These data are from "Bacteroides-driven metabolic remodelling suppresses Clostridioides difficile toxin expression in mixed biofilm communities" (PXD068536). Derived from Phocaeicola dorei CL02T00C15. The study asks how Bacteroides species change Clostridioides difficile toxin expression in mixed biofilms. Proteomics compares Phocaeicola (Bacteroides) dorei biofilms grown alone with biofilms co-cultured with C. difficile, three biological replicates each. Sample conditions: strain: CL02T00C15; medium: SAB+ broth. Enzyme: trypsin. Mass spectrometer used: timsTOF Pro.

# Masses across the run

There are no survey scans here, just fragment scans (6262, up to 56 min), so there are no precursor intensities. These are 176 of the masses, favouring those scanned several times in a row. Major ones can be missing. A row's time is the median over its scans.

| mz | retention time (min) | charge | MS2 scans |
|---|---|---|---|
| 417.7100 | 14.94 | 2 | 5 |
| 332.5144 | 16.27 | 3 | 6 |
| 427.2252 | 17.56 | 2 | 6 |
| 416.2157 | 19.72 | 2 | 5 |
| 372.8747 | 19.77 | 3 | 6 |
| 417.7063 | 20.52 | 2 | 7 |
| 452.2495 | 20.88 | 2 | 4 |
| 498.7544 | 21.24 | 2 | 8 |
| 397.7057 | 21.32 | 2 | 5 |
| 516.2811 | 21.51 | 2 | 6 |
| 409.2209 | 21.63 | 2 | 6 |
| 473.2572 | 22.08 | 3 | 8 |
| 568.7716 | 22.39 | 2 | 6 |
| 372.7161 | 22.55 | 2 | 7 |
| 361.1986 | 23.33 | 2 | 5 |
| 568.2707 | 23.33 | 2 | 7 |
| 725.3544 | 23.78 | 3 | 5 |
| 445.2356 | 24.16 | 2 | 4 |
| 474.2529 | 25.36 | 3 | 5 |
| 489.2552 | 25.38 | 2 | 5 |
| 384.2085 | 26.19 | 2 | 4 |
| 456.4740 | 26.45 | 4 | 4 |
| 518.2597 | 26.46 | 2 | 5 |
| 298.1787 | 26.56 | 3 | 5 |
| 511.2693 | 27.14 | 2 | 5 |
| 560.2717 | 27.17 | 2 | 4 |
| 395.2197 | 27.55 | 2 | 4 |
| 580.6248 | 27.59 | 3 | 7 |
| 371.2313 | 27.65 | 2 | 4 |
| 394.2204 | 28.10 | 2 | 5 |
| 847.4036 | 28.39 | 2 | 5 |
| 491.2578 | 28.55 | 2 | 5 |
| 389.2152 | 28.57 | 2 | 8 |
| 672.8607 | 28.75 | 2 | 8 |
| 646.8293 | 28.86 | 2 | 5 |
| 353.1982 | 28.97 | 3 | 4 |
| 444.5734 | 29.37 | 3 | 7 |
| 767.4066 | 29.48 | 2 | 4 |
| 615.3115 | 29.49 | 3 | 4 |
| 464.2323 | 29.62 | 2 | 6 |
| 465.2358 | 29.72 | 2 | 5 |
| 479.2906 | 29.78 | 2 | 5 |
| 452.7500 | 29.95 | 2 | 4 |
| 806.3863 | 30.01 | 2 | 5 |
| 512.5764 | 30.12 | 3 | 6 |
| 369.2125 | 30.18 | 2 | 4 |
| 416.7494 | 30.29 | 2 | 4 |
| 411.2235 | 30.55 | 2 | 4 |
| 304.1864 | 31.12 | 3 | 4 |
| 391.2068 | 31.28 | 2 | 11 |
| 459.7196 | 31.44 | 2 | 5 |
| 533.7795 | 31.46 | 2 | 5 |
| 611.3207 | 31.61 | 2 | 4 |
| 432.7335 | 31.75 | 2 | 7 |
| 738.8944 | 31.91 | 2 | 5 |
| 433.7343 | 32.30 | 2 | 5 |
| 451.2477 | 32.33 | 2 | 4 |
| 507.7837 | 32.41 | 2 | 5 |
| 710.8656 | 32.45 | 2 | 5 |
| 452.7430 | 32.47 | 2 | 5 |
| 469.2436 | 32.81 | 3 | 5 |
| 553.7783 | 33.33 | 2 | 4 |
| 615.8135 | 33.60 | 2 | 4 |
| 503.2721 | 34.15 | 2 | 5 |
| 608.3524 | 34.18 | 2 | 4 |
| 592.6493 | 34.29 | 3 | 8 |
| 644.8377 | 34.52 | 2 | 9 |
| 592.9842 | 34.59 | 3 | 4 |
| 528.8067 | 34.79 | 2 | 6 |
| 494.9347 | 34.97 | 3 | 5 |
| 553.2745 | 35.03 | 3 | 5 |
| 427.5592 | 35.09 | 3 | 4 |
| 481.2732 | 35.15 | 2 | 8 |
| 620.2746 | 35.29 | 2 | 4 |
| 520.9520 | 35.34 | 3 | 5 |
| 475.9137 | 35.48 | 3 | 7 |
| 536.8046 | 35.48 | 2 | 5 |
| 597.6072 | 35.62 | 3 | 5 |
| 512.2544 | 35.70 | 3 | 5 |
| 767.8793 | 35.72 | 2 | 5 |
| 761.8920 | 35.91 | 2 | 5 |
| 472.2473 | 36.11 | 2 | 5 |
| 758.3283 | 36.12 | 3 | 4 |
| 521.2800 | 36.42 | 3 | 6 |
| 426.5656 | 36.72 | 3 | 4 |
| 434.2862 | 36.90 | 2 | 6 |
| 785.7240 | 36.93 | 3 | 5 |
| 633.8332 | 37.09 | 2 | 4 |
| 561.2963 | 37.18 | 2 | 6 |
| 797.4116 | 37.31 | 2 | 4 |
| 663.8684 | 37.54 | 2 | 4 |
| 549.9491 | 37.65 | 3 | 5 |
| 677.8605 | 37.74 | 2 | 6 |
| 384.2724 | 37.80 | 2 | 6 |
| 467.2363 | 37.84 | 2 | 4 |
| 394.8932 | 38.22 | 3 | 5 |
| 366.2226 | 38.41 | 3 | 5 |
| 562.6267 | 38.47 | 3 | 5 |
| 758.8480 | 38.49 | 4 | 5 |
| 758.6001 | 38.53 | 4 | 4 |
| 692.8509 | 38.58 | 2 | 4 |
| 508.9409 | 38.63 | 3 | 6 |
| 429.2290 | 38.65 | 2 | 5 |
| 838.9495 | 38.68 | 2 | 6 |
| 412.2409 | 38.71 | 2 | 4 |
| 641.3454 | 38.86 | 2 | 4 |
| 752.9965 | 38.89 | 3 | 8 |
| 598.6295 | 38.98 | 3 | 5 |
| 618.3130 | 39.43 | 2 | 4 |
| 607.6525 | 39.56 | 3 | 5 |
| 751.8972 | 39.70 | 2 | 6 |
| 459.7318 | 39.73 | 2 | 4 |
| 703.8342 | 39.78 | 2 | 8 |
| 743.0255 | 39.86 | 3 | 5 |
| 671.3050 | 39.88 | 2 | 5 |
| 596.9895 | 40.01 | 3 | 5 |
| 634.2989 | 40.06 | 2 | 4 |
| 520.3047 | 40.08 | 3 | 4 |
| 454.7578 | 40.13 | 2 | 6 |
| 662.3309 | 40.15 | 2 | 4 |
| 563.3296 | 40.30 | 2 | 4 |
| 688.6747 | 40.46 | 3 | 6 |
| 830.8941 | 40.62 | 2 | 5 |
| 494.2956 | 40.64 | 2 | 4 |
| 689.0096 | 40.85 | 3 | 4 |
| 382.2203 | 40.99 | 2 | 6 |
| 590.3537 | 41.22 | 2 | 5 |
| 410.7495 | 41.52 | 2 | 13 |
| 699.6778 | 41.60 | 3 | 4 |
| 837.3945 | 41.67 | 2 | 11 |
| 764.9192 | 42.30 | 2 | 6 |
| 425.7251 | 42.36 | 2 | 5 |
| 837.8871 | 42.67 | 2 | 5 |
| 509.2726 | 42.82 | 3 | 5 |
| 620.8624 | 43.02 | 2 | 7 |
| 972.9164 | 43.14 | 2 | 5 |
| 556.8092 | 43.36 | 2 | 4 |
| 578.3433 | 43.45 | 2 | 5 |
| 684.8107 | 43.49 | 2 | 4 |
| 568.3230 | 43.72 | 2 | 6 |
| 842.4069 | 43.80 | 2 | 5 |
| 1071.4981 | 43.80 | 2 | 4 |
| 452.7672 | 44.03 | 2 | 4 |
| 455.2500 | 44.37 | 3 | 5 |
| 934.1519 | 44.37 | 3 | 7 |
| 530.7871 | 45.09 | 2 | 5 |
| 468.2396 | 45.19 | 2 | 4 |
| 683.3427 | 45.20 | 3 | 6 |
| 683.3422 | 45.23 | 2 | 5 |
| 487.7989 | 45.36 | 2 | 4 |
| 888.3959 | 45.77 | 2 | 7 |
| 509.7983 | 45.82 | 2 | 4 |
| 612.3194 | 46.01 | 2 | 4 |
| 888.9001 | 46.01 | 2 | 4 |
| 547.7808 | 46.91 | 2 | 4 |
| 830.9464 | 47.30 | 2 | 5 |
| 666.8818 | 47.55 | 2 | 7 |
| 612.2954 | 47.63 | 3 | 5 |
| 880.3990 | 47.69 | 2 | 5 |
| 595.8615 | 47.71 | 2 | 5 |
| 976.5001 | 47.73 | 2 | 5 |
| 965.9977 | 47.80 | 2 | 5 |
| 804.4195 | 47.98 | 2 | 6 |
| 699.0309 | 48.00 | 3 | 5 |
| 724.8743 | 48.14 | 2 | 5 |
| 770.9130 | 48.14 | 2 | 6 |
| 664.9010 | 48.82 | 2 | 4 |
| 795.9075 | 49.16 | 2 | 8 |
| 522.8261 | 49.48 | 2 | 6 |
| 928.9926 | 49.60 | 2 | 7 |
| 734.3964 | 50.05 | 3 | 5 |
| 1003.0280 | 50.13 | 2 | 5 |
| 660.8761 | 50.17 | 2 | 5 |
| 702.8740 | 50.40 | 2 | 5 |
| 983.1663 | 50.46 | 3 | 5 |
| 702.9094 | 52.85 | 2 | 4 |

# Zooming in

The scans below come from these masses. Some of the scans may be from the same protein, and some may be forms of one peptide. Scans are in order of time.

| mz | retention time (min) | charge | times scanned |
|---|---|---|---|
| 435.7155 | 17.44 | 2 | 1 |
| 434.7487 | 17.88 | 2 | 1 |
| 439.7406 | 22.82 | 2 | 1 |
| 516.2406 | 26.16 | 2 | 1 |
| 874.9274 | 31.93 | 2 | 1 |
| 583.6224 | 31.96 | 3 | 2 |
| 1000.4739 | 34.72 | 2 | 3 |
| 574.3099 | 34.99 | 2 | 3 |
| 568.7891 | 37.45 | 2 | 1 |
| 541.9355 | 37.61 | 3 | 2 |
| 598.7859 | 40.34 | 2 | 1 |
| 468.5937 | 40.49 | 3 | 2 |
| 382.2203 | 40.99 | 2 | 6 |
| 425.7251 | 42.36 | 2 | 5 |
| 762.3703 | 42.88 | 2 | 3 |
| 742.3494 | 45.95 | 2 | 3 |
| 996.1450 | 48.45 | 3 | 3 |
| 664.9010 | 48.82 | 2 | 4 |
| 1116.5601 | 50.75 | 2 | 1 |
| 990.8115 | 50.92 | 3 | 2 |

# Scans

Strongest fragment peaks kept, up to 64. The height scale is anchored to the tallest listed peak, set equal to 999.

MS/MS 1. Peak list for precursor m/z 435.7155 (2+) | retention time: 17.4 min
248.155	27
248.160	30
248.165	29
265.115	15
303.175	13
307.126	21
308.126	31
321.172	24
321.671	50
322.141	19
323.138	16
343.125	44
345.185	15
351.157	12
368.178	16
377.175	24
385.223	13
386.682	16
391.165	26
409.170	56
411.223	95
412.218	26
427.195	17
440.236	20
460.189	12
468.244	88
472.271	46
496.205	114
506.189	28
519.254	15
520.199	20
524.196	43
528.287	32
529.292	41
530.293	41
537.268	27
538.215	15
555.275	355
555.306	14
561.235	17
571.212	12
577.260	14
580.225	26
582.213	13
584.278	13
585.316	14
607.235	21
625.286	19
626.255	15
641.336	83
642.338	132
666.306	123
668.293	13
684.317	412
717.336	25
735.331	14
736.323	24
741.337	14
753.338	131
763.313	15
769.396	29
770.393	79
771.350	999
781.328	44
Candidate sequences:
- VSESGYTK (99%)
Protein: Alkaline phosphatase (CE91St7_17640, A0A076J593)
Explained peaks: 248.160 [y2] | 308.126 [int SGY] | 322.141 [int GYT] | 377.175 [y7-H2O++] | 409.170 [int SGYT] | 411.223 [y3] | 427.195 [p-NH3++] | 468.244 [y4] | 537.268 [y5-H2O] | 555.275 [y5] | 666.306 [y6-H2O] | 684.317 [y6] | 753.338 [y7-H2O] | 771.350 [y7]

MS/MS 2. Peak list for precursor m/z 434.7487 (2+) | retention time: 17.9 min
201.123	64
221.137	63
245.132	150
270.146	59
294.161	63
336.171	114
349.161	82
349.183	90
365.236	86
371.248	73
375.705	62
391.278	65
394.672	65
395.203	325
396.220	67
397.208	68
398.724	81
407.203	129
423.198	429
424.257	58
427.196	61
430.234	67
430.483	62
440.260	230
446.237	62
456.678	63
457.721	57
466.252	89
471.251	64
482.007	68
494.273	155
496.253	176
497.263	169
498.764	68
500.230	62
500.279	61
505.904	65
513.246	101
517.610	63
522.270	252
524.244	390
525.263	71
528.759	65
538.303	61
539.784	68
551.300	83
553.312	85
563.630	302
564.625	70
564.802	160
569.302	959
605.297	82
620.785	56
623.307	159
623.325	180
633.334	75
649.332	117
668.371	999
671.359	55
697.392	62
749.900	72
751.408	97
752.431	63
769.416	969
Candidate sequences:
- VTVEGHVK (99%)
Protein: Phosphohexomutase (CE91St7_19670, A0A076J5M4)
Explained peaks: 201.123 [b2] | 423.198 [int VEGH] | 440.260 [y4] | 569.302 [y5] | 605.297 [b6-H2O] | 623.307 [b6] | 668.371 [y6] | 751.408 [y7-H2O] | 769.416 [y7]

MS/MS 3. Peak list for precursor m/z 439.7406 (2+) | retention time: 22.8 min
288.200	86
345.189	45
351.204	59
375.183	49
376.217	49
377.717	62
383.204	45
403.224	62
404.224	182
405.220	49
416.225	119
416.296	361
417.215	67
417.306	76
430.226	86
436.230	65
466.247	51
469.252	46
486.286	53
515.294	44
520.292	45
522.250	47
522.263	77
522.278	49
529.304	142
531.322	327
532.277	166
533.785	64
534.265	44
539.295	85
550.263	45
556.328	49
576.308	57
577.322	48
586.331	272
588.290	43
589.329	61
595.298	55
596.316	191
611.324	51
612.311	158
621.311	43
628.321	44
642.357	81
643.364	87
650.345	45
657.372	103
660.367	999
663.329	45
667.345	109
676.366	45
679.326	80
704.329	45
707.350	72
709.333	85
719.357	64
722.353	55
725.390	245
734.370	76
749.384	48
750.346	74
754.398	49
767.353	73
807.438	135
Candidate sequences:
- AFEDIRK (95%)
Protein: Orotidine 5'-phosphate decarboxylase (pyrF, A0AA95HK84)
Explained peaks: 404.224 [y6++] | 416.296 [y3] | 531.322 [y4] | 642.357 [y5-H2O] | 660.367 [y5] | 807.438 [y6]

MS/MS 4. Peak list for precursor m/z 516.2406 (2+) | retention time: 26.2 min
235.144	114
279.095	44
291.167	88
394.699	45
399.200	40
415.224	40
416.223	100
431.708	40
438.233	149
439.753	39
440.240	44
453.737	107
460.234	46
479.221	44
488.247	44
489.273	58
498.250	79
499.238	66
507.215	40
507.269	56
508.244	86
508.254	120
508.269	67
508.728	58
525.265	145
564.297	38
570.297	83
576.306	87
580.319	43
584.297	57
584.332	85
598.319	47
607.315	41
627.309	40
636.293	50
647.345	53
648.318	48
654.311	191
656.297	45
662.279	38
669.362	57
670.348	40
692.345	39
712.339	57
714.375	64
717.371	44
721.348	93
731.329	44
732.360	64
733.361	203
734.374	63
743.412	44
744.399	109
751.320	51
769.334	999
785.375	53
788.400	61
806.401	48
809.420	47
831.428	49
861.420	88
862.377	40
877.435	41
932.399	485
Candidate sequences:
- VYDESFSGK (99%)
Protein: Alkaline phosphatase (CE91St7_17640, A0A076J593)
Explained peaks: 235.144 [a2] | 279.095 [int YD] | 291.167 [y3] | 438.233 [y4] | 507.215 [b4] | 508.244 [y5-NH3] | 525.265 [y5] | 636.293 [y6-H2O] | 654.311 [y6] | 751.320 [y7-H2O] | 769.334 [y7] | 932.399 [y8]

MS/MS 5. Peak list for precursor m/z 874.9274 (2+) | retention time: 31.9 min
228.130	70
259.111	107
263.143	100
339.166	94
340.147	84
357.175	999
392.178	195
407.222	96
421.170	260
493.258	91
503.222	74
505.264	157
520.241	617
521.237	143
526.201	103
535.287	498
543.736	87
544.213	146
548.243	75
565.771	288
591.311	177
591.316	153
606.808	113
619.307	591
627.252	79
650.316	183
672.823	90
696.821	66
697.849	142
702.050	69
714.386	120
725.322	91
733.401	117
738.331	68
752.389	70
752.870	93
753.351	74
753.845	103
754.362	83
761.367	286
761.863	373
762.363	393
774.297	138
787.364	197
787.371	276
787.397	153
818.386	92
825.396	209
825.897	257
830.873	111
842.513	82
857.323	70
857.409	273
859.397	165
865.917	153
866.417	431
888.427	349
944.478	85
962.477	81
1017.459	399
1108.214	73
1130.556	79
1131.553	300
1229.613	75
Candidate sequences:
- VQEYVIETHDQYPK (99%)
Protein: DUF3127 domain-containing protein (CE91St7_32880, A0A076ISE6)
Explained peaks: 228.130 [b2] | 339.166 [b3-H2O] | 340.147 [b3-NH3] | 357.175 [b3] | 392.178 [int EYV] | 407.222 [y3] | 421.170 [int QEY] | 503.222 [b4-NH3] | 505.264 [int EYVI] | 520.241 [b4] | 535.287 [y4] | 544.213 [int HDQY] | 565.771 [y9++] | 591.311 [a5] | 606.808 [y10-NH3++] | 619.307 [b5] | 650.316 [y5] | 714.386 [b6-H2O] | 753.351 [b12++] | 761.367 [y12++] | 761.863 [y12++ M+1] | 762.363 [y12++ M+2] | 787.371 [y6] | 825.396 [y13++] | 825.897 [y13++ M+1] | 865.917 [p-H2O++] | 866.417 [p-NH3++] | 888.427 [y7] | 944.478 [b8-H2O] | 962.477 [b8] | 1017.459 [y8] | 1130.556 [y9] | 1229.613 [y10]

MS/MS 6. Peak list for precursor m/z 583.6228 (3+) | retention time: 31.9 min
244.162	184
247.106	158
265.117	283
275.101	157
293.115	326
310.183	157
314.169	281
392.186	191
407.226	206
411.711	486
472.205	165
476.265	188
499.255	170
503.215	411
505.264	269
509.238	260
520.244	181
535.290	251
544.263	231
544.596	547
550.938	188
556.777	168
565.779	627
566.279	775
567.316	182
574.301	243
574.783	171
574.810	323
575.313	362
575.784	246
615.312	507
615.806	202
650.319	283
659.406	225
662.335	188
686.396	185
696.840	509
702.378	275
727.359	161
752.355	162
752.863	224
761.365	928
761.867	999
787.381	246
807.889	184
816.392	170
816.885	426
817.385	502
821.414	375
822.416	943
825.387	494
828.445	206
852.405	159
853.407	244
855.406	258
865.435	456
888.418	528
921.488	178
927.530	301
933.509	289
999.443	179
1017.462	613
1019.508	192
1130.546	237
Same neutral mass as scan 5, in a different charge state and at about the same time. The peaks in common include scan 5's y5, y6, y7, y8, y9, y9++, y12++ and y13++.
Candidate sequences:
- VQEYVIETHDQYPK (99%)
Protein: DUF3127 domain-containing protein (CE91St7_32880, A0A076ISE6)
Explained peaks: 244.162 [y2] | 407.226 [y3] | 503.215 [b4-NH3] | 505.264 [int EYVI] | 509.238 [y8++] | 520.244 [b4] | 535.290 [y4] | 556.777 [y9-H2O++] | 565.779 [y9++] | 566.279 [y9++ M+1] | 615.312 [y10++] | 650.319 [y5] | 696.840 [y11++] | 752.355 [y12-H2O++] | 752.863 [y12-NH3++] | 761.365 [y12++] | 761.867 [y12++ M+1] | 787.381 [y6] | 816.392 [y13-H2O++] | 816.885 [y13-NH3++] | 817.385 [y13-NH3++ M+1] | 825.387 [y13++] | 888.418 [y7] | 999.443 [y8-H2O] | 1017.462 [y8] | 1130.546 [y9]

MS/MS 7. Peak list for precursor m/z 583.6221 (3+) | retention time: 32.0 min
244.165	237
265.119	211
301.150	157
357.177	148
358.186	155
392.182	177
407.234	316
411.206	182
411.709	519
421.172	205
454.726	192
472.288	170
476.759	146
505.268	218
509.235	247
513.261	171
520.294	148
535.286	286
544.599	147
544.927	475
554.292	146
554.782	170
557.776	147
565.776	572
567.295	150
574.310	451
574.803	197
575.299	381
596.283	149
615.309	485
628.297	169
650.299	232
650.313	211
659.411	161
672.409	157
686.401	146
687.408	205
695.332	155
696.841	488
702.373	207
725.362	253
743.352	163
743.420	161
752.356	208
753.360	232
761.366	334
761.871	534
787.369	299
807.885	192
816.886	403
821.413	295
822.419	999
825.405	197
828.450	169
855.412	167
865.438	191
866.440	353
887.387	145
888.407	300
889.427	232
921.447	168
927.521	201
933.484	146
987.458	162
Same precursor as scan 6 and at about the same time. Shared peaks include scan 6's y6, y7, y8++, y9++, y10++, y11++, y12++ and y13++.
Candidate sequences:
- VQEYVIETHDQYPK (99%)
Protein: DUF3127 domain-containing protein (CE91St7_32880, A0A076ISE6)
Explained peaks: 244.165 [y2] | 357.177 [b3] | 392.182 [int EYV] | 407.234 [y3] | 421.172 [int QEY] | 505.268 [int EYVI] | 509.235 [y8++] | 535.286 [y4] | 565.776 [y9++] | 615.309 [y10++] | 650.313 [y5] | 696.841 [y11++] | 752.356 [y12-H2O++] | 753.360 [b12++] | 761.366 [y12++] | 761.871 [y12++ M+1] | 787.369 [y6] | 816.886 [y13-NH3++] | 825.405 [y13++] | 888.407 [y7]

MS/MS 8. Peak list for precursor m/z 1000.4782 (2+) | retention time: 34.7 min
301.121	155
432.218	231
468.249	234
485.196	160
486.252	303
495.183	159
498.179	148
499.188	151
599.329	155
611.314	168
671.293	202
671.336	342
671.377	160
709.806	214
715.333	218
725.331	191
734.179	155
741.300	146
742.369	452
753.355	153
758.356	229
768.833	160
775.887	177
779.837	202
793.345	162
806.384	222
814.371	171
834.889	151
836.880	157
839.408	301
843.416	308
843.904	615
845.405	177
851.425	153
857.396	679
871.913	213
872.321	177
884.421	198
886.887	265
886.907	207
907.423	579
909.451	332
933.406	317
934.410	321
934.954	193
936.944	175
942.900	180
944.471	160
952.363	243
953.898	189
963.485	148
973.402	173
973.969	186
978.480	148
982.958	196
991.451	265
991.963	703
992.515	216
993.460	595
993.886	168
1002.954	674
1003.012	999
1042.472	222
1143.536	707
Candidate sequences:
- SVEGLGQADPIGNNDTAEGR (90%)
Protein: Membrane protein (CE91St7_37500, A0AA37KL04)
Explained peaks: 432.218 [y4] | 468.249 [b5-H2O] | 486.252 [b5] | 671.336 [b7] | 742.369 [b8] | 814.371 [y16++] | 857.396 [b9] | 907.423 [y18++] | 933.406 [y9] | 934.410 [y9 M+1] | 991.451 [p-H2O++] | 991.963 [p-NH3++] | 1143.536 [y11]

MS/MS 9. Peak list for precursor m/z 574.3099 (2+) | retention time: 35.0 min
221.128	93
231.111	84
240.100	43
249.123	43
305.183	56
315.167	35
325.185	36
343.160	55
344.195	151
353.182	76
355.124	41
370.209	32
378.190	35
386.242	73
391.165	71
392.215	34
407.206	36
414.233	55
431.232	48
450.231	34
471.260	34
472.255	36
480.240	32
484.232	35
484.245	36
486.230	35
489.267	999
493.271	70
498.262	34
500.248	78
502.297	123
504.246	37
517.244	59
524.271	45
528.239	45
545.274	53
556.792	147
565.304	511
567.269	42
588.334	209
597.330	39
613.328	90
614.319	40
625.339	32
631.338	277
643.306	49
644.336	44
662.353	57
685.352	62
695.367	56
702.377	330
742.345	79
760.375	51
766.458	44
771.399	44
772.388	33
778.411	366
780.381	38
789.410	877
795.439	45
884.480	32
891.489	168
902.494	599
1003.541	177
Candidate sequences:
- QQLFENIQK (99%)
Protein: Orotidine 5'-phosphate decarboxylase (pyrF, A0AA95HK84)
Explained peaks: 240.100 [b2-NH3] | 353.182 [b3-NH3] | 370.209 [b3] | 500.248 [b4-NH3] | 502.297 [y4] | 504.246 [int LFEN] | 565.304 [p-H2O++] | 613.328 [y5-H2O] | 614.319 [y5-NH3] | 631.338 [y5] | 742.345 [b6-H2O] | 760.375 [b6] | 778.411 [y6] | 891.489 [y7]

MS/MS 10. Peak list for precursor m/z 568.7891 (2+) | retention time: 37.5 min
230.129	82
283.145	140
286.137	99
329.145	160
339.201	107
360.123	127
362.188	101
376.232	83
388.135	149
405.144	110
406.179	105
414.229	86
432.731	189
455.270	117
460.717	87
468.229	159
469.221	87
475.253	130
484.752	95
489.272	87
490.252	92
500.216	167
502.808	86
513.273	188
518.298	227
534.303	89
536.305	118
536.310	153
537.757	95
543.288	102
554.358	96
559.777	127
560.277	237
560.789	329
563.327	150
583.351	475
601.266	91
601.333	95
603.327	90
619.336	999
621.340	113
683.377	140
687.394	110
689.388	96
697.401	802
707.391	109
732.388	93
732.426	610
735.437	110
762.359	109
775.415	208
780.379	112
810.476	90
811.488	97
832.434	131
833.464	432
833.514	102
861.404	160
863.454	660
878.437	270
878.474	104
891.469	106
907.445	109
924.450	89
Candidate sequences:
- GDMTLTEITR (99%)
Protein: Alkaline phosphatase (CE91St7_17640, A0A076J593)
Explained peaks: 405.144 [b4] | 500.216 [b5-H2O] | 518.298 [y4] | 559.777 [p-H2O++] | 560.277 [p-NH3++] | 601.266 [b6-H2O] | 601.333 [y5-H2O] | 619.336 [y5] | 732.426 [y6] | 833.464 [y7] | 861.404 [b8]

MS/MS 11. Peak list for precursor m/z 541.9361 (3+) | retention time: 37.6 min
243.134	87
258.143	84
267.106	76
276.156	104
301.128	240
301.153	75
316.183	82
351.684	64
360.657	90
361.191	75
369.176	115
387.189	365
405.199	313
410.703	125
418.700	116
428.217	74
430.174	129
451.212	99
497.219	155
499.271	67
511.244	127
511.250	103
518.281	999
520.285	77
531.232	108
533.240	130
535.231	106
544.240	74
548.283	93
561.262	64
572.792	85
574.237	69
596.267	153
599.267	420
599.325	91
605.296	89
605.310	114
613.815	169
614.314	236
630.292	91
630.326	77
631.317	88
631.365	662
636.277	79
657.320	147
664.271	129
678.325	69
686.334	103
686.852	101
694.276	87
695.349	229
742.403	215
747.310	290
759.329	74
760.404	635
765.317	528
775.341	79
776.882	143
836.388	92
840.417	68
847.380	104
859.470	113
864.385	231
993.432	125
Candidate sequences:
- AYYHETVEILEEK (99%)
Protein: Triosephosphate isomerase (tpiA, A0A5M5ZUY7)
Explained peaks: 243.134 [int EI] | 258.143 [y2-H2O] | 267.106 [int HE] | 276.156 [y2] | 301.128 [int YH] | 316.183 [y5++] | 387.189 [y3-H2O] | 405.199 [y3] | 430.174 [int YHE] | 497.219 [b8++] | 518.281 [y4] | 535.231 [b4] | 605.310 [y10-NH3++] | 613.815 [y10++] | 614.314 [y10++ M+1] | 631.365 [y5] | 636.277 [a5] | 664.271 [b5] | 686.334 [y11-H2O++] | 695.349 [y11++] | 742.403 [y6-H2O] | 747.310 [b6-H2O] | 760.404 [y6] | 765.317 [b6] | 776.882 [y12++] | 836.388 [a7] | 859.470 [y7] | 864.385 [b7] | 993.432 [b8]

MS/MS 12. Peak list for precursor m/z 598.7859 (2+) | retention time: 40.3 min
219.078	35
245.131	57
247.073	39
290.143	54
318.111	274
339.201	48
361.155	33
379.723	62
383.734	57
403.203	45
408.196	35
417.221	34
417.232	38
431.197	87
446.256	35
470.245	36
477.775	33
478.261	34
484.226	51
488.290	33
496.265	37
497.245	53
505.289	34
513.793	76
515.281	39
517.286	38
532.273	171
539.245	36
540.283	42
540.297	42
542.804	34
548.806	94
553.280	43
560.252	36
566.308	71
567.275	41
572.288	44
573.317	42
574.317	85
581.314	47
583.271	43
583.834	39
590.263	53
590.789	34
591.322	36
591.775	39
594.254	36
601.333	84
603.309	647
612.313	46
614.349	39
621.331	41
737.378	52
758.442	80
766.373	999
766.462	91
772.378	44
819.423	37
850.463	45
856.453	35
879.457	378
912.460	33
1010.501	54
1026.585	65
Candidate sequences:
- ADMLYAEIDR (99%)
Protein: Phosphoserine aminotransferase (serC, A0A5C6KGC3)
Explained peaks: 219.078 [int DM-CO] | 245.131 [int ML] | 247.073 [int DM] | 290.143 [y2] | 318.111 [b3] | 403.203 [a4] | 408.196 [int MLY] | 431.197 [b4] | 497.245 [y8-NH3++] | 532.273 [y4] | 590.263 [p-NH3++] | 594.254 [b5] | 603.309 [y5] | 766.373 [y6] | 879.457 [y7] | 1010.501 [y8]

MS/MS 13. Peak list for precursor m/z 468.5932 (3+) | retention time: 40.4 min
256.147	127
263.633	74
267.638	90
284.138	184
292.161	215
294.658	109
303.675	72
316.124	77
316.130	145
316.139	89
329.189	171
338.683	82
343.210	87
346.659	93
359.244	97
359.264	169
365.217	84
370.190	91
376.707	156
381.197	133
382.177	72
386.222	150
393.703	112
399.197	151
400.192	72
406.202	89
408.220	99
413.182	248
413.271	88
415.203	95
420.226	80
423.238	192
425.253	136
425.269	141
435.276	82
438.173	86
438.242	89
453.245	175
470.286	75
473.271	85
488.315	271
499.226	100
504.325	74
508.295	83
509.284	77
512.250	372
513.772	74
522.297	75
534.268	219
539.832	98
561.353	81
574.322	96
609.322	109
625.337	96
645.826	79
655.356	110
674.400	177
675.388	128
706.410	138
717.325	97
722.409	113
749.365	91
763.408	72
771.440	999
Candidate sequences:
- YKNQVPWEVIK (99%)
Protein: Alkaline phosphatase (CE91St7_17640, A0A076J593)
Explained peaks: 267.638 [b4++] | 292.161 [b2] | 329.189 [y5-NH3++] | 359.264 [y3] | 386.222 [y6++] | 406.202 [b3] | 413.182 [int PWE] | 488.315 [y4] | 512.250 [int VPWE] | 534.268 [b4] | 625.337 [int PWEVI] | 674.400 [y5] | 771.440 [y6]

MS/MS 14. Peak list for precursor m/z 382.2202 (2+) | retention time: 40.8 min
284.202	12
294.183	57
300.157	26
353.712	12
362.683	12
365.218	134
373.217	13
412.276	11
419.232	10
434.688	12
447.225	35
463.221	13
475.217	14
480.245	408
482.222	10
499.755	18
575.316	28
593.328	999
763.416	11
Candidate sequences:
- GIIDAFK (99%)
Protein: Triosephosphate isomerase (tpiA, A0A5M5ZUY7)
Explained peaks: 284.202 [b3] | 294.183 [y2] | 300.157 [int IDA] | 353.712 [y6++] | 365.218 [y3] | 373.217 [p-H2O++] | 447.225 [int IDAF] | 463.221 [y4-NH3] | 480.245 [y4] | 575.316 [y5-H2O] | 593.328 [y5]

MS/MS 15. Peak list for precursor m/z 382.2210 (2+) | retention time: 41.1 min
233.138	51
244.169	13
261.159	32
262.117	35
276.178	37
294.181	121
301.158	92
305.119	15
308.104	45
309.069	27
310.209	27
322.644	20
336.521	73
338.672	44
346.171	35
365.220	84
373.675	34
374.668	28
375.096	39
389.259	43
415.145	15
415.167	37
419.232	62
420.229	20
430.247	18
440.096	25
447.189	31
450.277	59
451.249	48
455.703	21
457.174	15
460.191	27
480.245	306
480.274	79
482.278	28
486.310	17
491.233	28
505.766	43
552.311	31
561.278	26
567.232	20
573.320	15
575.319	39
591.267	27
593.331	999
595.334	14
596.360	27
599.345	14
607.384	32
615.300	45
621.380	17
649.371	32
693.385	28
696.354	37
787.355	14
Same precursor as scan 14 and at about the same time. Recurring here: scan 14's y2, y3, y4 and y5.
Candidate sequences:
- GIIDAFK (98%)
Protein: Triosephosphate isomerase (tpiA, A0A5M5ZUY7)
Explained peaks: 294.181 [y2] | 365.220 [y3] | 480.245 [y4] | 575.319 [y5-H2O] | 593.331 [y5]

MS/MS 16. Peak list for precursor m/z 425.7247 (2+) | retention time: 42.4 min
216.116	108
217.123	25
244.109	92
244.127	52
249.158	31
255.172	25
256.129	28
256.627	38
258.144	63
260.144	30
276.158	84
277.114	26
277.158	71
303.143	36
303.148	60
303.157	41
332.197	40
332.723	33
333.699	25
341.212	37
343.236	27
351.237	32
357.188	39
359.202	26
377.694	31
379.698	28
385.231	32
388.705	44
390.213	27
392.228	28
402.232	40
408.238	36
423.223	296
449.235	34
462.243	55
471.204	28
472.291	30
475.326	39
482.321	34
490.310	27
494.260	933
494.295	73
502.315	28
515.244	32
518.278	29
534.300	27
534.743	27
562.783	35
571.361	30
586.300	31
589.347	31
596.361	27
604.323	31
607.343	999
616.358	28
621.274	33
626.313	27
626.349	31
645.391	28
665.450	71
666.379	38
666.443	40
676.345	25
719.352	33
Candidate sequences:
- GWIAFEK (95%)
Protein: Orotidine 5'-phosphate decarboxylase (pyrF, A0AA95HK84)
Explained peaks: 216.116 [a2] | 244.109 [b2] | 258.144 [y2-H2O] | 276.158 [y2] | 332.197 [int IAF] | 357.188 [b3] | 388.705 [y6-NH3++] | 423.223 [y3] | 494.260 [y4] | 518.278 [int WIAF] | 607.343 [y5]

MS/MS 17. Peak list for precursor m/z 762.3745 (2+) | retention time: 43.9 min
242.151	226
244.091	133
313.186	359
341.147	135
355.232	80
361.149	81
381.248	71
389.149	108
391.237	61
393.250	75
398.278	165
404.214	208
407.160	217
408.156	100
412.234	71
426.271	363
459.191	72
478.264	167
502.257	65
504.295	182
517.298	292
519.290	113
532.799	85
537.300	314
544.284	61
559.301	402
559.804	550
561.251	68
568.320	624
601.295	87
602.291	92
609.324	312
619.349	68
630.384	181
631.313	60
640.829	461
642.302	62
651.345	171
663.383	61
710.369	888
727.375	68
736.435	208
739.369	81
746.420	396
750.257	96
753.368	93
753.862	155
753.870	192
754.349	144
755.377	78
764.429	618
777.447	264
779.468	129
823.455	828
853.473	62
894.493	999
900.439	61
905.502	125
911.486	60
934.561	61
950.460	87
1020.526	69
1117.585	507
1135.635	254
Candidate sequences:
- ENYPDQFIIADAK (99%)
Protein: Orotidine 5'-phosphate decarboxylase (pyrF, A0AA95HK84)
Explained peaks: 244.091 [b2] | 341.147 [int PDQ] | 389.149 [b3-H2O] | 404.214 [y4] | 407.160 [b3] | 502.257 [y9-NH3++] | 517.298 [y5] | 559.301 [y10++] | 559.804 [y10++ M+1] | 601.295 [int PDQFI] | 630.384 [y6] | 640.829 [y11++] | 753.368 [p-H2O++] | 753.862 [p-NH3++] | 777.447 [y7] | 905.502 [y8] | 1020.526 [y9] | 1117.585 [y10]

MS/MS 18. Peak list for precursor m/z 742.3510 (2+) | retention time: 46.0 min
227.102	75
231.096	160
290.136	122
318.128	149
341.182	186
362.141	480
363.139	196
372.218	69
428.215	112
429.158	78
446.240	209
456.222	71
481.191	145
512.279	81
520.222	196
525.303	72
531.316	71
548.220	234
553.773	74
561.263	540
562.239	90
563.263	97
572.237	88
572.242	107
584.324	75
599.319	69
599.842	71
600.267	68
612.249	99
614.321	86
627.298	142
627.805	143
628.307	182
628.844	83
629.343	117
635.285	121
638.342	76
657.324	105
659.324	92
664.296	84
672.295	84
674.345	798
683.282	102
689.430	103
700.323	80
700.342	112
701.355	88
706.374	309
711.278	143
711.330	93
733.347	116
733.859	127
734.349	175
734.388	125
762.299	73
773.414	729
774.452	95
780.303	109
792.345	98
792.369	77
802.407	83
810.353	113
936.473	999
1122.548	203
Candidate sequences:
- TEMWYVIDNAGGK (99%)
Protein: Phosphohexomutase (CE91St7_19670, A0A076J5M4)
Explained peaks: 231.096 [b2] | 318.128 [int MW] | 362.141 [b3] | 446.240 [y5] | 481.191 [int MWY] | 520.222 [a4] | 548.220 [b4] | 561.263 [y6] | 627.298 [y11++] | 627.805 [y11++ M+1] | 628.307 [y11++ M+2] | 657.324 [y7-NH3] | 674.345 [y7] | 683.282 [a5] | 711.278 [b5] | 733.347 [p-H2O++] | 773.414 [y8] | 792.345 [b6-H2O] | 810.353 [b6] | 936.473 [y9] | 1122.548 [y10]

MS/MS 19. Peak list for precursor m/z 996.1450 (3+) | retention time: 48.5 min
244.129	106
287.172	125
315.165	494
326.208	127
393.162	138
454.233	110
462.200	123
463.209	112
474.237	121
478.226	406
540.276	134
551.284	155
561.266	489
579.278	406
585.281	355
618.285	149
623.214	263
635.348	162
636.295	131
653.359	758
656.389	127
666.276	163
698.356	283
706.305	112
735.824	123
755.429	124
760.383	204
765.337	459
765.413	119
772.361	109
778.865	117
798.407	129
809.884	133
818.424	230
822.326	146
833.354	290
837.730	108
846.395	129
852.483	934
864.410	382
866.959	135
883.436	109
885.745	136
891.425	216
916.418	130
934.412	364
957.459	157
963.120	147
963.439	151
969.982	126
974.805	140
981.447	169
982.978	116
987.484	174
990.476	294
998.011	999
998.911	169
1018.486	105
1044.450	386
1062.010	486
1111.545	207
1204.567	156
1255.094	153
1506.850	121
Candidate sequences:
- VSGAYTGEVSAEM(ox)VASTGAEYVILGHSER (90%)
Protein: Triosephosphate isomerase (tpiA, A0A5M5ZUY7)
Explained peaks: 244.129 [b3] | 287.172 [a4] | 315.165 [b4] | 478.226 [b5] | 551.284 [a6] | 561.266 [b6-H2O] | 579.278 [b6] | 585.281 [y5] | 618.285 [b7-H2O] | 636.295 [b7] | 698.356 [y6] | 765.337 [b8] | 846.395 [b9-H2O] | 864.410 [b9] | 963.120 [y28+++] | 974.805 [p-CH4SO+++] | 982.978 [y18++] | 990.476 [p-NH3+++] | 1018.486 [y19++] | 1062.010 [y20++] | 1111.545 [y21++] | 1204.567 [y23++] | 1255.094 [y24++]

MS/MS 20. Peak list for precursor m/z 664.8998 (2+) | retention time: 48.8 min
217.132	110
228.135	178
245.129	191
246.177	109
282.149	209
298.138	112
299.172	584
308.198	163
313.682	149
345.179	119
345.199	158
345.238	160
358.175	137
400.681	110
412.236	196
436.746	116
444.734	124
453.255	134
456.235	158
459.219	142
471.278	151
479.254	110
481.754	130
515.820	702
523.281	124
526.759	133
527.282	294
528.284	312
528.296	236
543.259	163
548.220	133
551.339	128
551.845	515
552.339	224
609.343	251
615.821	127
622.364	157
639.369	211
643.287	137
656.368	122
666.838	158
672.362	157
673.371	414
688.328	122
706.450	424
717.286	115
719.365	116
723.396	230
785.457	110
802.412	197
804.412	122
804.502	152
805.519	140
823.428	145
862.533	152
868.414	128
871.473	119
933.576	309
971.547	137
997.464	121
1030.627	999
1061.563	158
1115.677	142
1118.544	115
Candidate sequences:
- NLAPAGVTFVIVK (99%)
Protein: Phosphoserine aminotransferase (serC, A0A5C6KGC3)
Explained peaks: 228.135 [b2] | 282.149 [b3-NH3] | 299.172 [b3] | 515.820 [y10++] | 551.339 [y11++] | 706.450 [y6] | 805.519 [y7] | 862.533 [y8] | 871.473 [b9] | 933.576 [y9] | 1030.627 [y10]

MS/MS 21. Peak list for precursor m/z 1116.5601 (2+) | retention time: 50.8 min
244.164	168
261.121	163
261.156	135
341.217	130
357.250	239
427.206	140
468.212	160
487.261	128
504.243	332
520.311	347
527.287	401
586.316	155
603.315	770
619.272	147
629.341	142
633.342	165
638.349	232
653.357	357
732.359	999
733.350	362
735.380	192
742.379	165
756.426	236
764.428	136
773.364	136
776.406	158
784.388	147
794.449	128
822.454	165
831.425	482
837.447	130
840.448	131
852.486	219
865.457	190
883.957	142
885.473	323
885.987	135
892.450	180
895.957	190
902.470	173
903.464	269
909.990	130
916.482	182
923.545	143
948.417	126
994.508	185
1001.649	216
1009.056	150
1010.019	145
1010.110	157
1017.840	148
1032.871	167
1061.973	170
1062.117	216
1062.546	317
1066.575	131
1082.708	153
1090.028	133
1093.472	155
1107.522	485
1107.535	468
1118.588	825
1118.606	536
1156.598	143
Candidate sequences:
- AFGEVVEVASSAEATYTYIPK (99%)
Protein: Phosphoserine aminotransferase (serC, A0A5C6KGC3)
Explained peaks: 244.164 [y2] | 357.250 [y3] | 504.243 [b5] | 520.311 [y4] | 603.315 [b6] | 732.359 [b7] | 742.379 [y14-NH3++] | 831.425 [b8] | 885.473 [y7] | 902.470 [b9] | 1107.535 [p-H2O++] | 1156.598 [y10]

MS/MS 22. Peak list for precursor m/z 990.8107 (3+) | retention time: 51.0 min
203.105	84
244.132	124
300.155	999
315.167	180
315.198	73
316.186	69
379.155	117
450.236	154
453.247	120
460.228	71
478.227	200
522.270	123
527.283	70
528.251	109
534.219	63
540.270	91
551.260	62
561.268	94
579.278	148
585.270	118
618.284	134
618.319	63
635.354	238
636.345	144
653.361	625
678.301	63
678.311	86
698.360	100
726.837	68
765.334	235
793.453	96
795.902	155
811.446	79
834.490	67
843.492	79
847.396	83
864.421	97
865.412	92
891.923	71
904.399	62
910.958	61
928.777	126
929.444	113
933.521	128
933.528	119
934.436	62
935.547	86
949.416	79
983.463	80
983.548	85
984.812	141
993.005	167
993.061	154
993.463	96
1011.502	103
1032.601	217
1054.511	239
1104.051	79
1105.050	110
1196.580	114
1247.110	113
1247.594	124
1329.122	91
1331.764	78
Relative to scan 19, this peptide measures about 16.00 Da lighter. Shared peaks include that scan's b3, b4, b5, b6, b8, b9, y5 and y6. Moved by the same mass, divided by the ion's charge: scan 19's y23++ to 1196.580, y24++ to 1247.110.
Candidate sequences:
- VSGAYTGEVSAEMVASTGAEYVILGHSER (90%)
Protein: Triosephosphate isomerase (tpiA, A0A5M5ZUY7)
Explained peaks: 244.132 [b3] | 315.167 [b4] | 450.236 [a5] | 460.228 [b5-H2O] | 478.227 [b5] | 528.251 [y4] | 561.268 [b6-H2O] | 579.278 [b6] | 585.270 [y5] | 618.284 [b7-H2O] | 698.360 [y6] | 765.334 [b8] | 811.446 [y7] | 864.421 [b9] | 928.777 [y27+++] | 984.812 [p-H2O+++] | 1196.580 [y23++] | 1247.110 [y24++]

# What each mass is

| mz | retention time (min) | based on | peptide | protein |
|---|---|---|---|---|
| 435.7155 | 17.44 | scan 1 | VSESGYTK | Alkaline phosphatase (A0A076J593) |
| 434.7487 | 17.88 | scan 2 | VTVEGHVK | Phosphohexomutase (A0A076J5M4) |
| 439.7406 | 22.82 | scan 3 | AFEDIRK | pyrF |
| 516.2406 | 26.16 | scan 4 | VYDESFSGK | Alkaline phosphatase (A0A076J593) |
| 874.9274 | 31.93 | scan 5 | VQEYVIETHDQYPK | DUF3127 domain-containing protein (A0A076ISE6) |
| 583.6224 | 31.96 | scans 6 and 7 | VQEYVIETHDQYPK | DUF3127 domain-containing protein (A0A076ISE6) |
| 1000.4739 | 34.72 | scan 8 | SVEGLGQADPIGNNDTAEGR | Membrane protein (A0AA37KL04) |
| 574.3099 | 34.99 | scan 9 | QQLFENIQK | pyrF |
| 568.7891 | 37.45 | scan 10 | GDMTLTEITR | Alkaline phosphatase (A0A076J593) |
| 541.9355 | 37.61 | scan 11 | AYYHETVEILEEK | tpiA |
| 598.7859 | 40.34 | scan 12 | ADMLYAEIDR | serC |
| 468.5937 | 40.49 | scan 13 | YKNQVPWEVIK | Alkaline phosphatase (A0A076J593) |
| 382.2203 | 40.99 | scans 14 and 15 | GIIDAFK | tpiA |
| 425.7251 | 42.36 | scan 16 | GWIAFEK | pyrF |
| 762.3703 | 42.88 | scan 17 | ENYPDQFIIADAK | pyrF |
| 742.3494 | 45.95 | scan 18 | TEMWYVIDNAGGK | Phosphohexomutase (A0A076J5M4) |
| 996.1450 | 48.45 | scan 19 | VSGAYTGEVSAEM(ox)VASTGAEYVILGHSER | tpiA |
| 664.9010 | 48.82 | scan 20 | NLAPAGVTFVIVK | serC |
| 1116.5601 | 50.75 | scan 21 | AFGEVVEVASSAEATYTYIPK | serC |
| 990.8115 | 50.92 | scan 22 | VSGAYTGEVSAEMVASTGAEYVILGHSER | tpiA |

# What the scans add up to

- Scans 1, 4, 10 and 13: 4 peptides of Alkaline phosphatase (CE91St7_17640, A0A076J593). These scans cover residues 236-245, 337-344, 353-363 and 389-397 of its 472 residues.
- Scans 2 and 18: 2 peptides of Phosphohexomutase (CE91St7_19670, A0A076J5M4). These scans cover residues 117-129 and 310-317 of its 323 residues.
- Scans 3, 9, 16 and 17: 4 peptides of Orotidine 5'-phosphate decarboxylase (pyrF, A0AA95HK84). These scans cover residues 4-12, 71-77, 84-96 and 195-201 of its 272 residues.
- Scans 11, 14, 15, 19 and 22: 3 peptides of Triosephosphate isomerase (tpiA, A0A5M5ZUY7). These scans cover residues 71-99, 101-113 and 245-251 of its 251 residues.
- Scans 12, 20 and 21: 3 peptides of Phosphoserine aminotransferase (serC, A0A5C6KGC3). These scans cover residues 109-129, 191-203 and 265-274 of its 356 residues.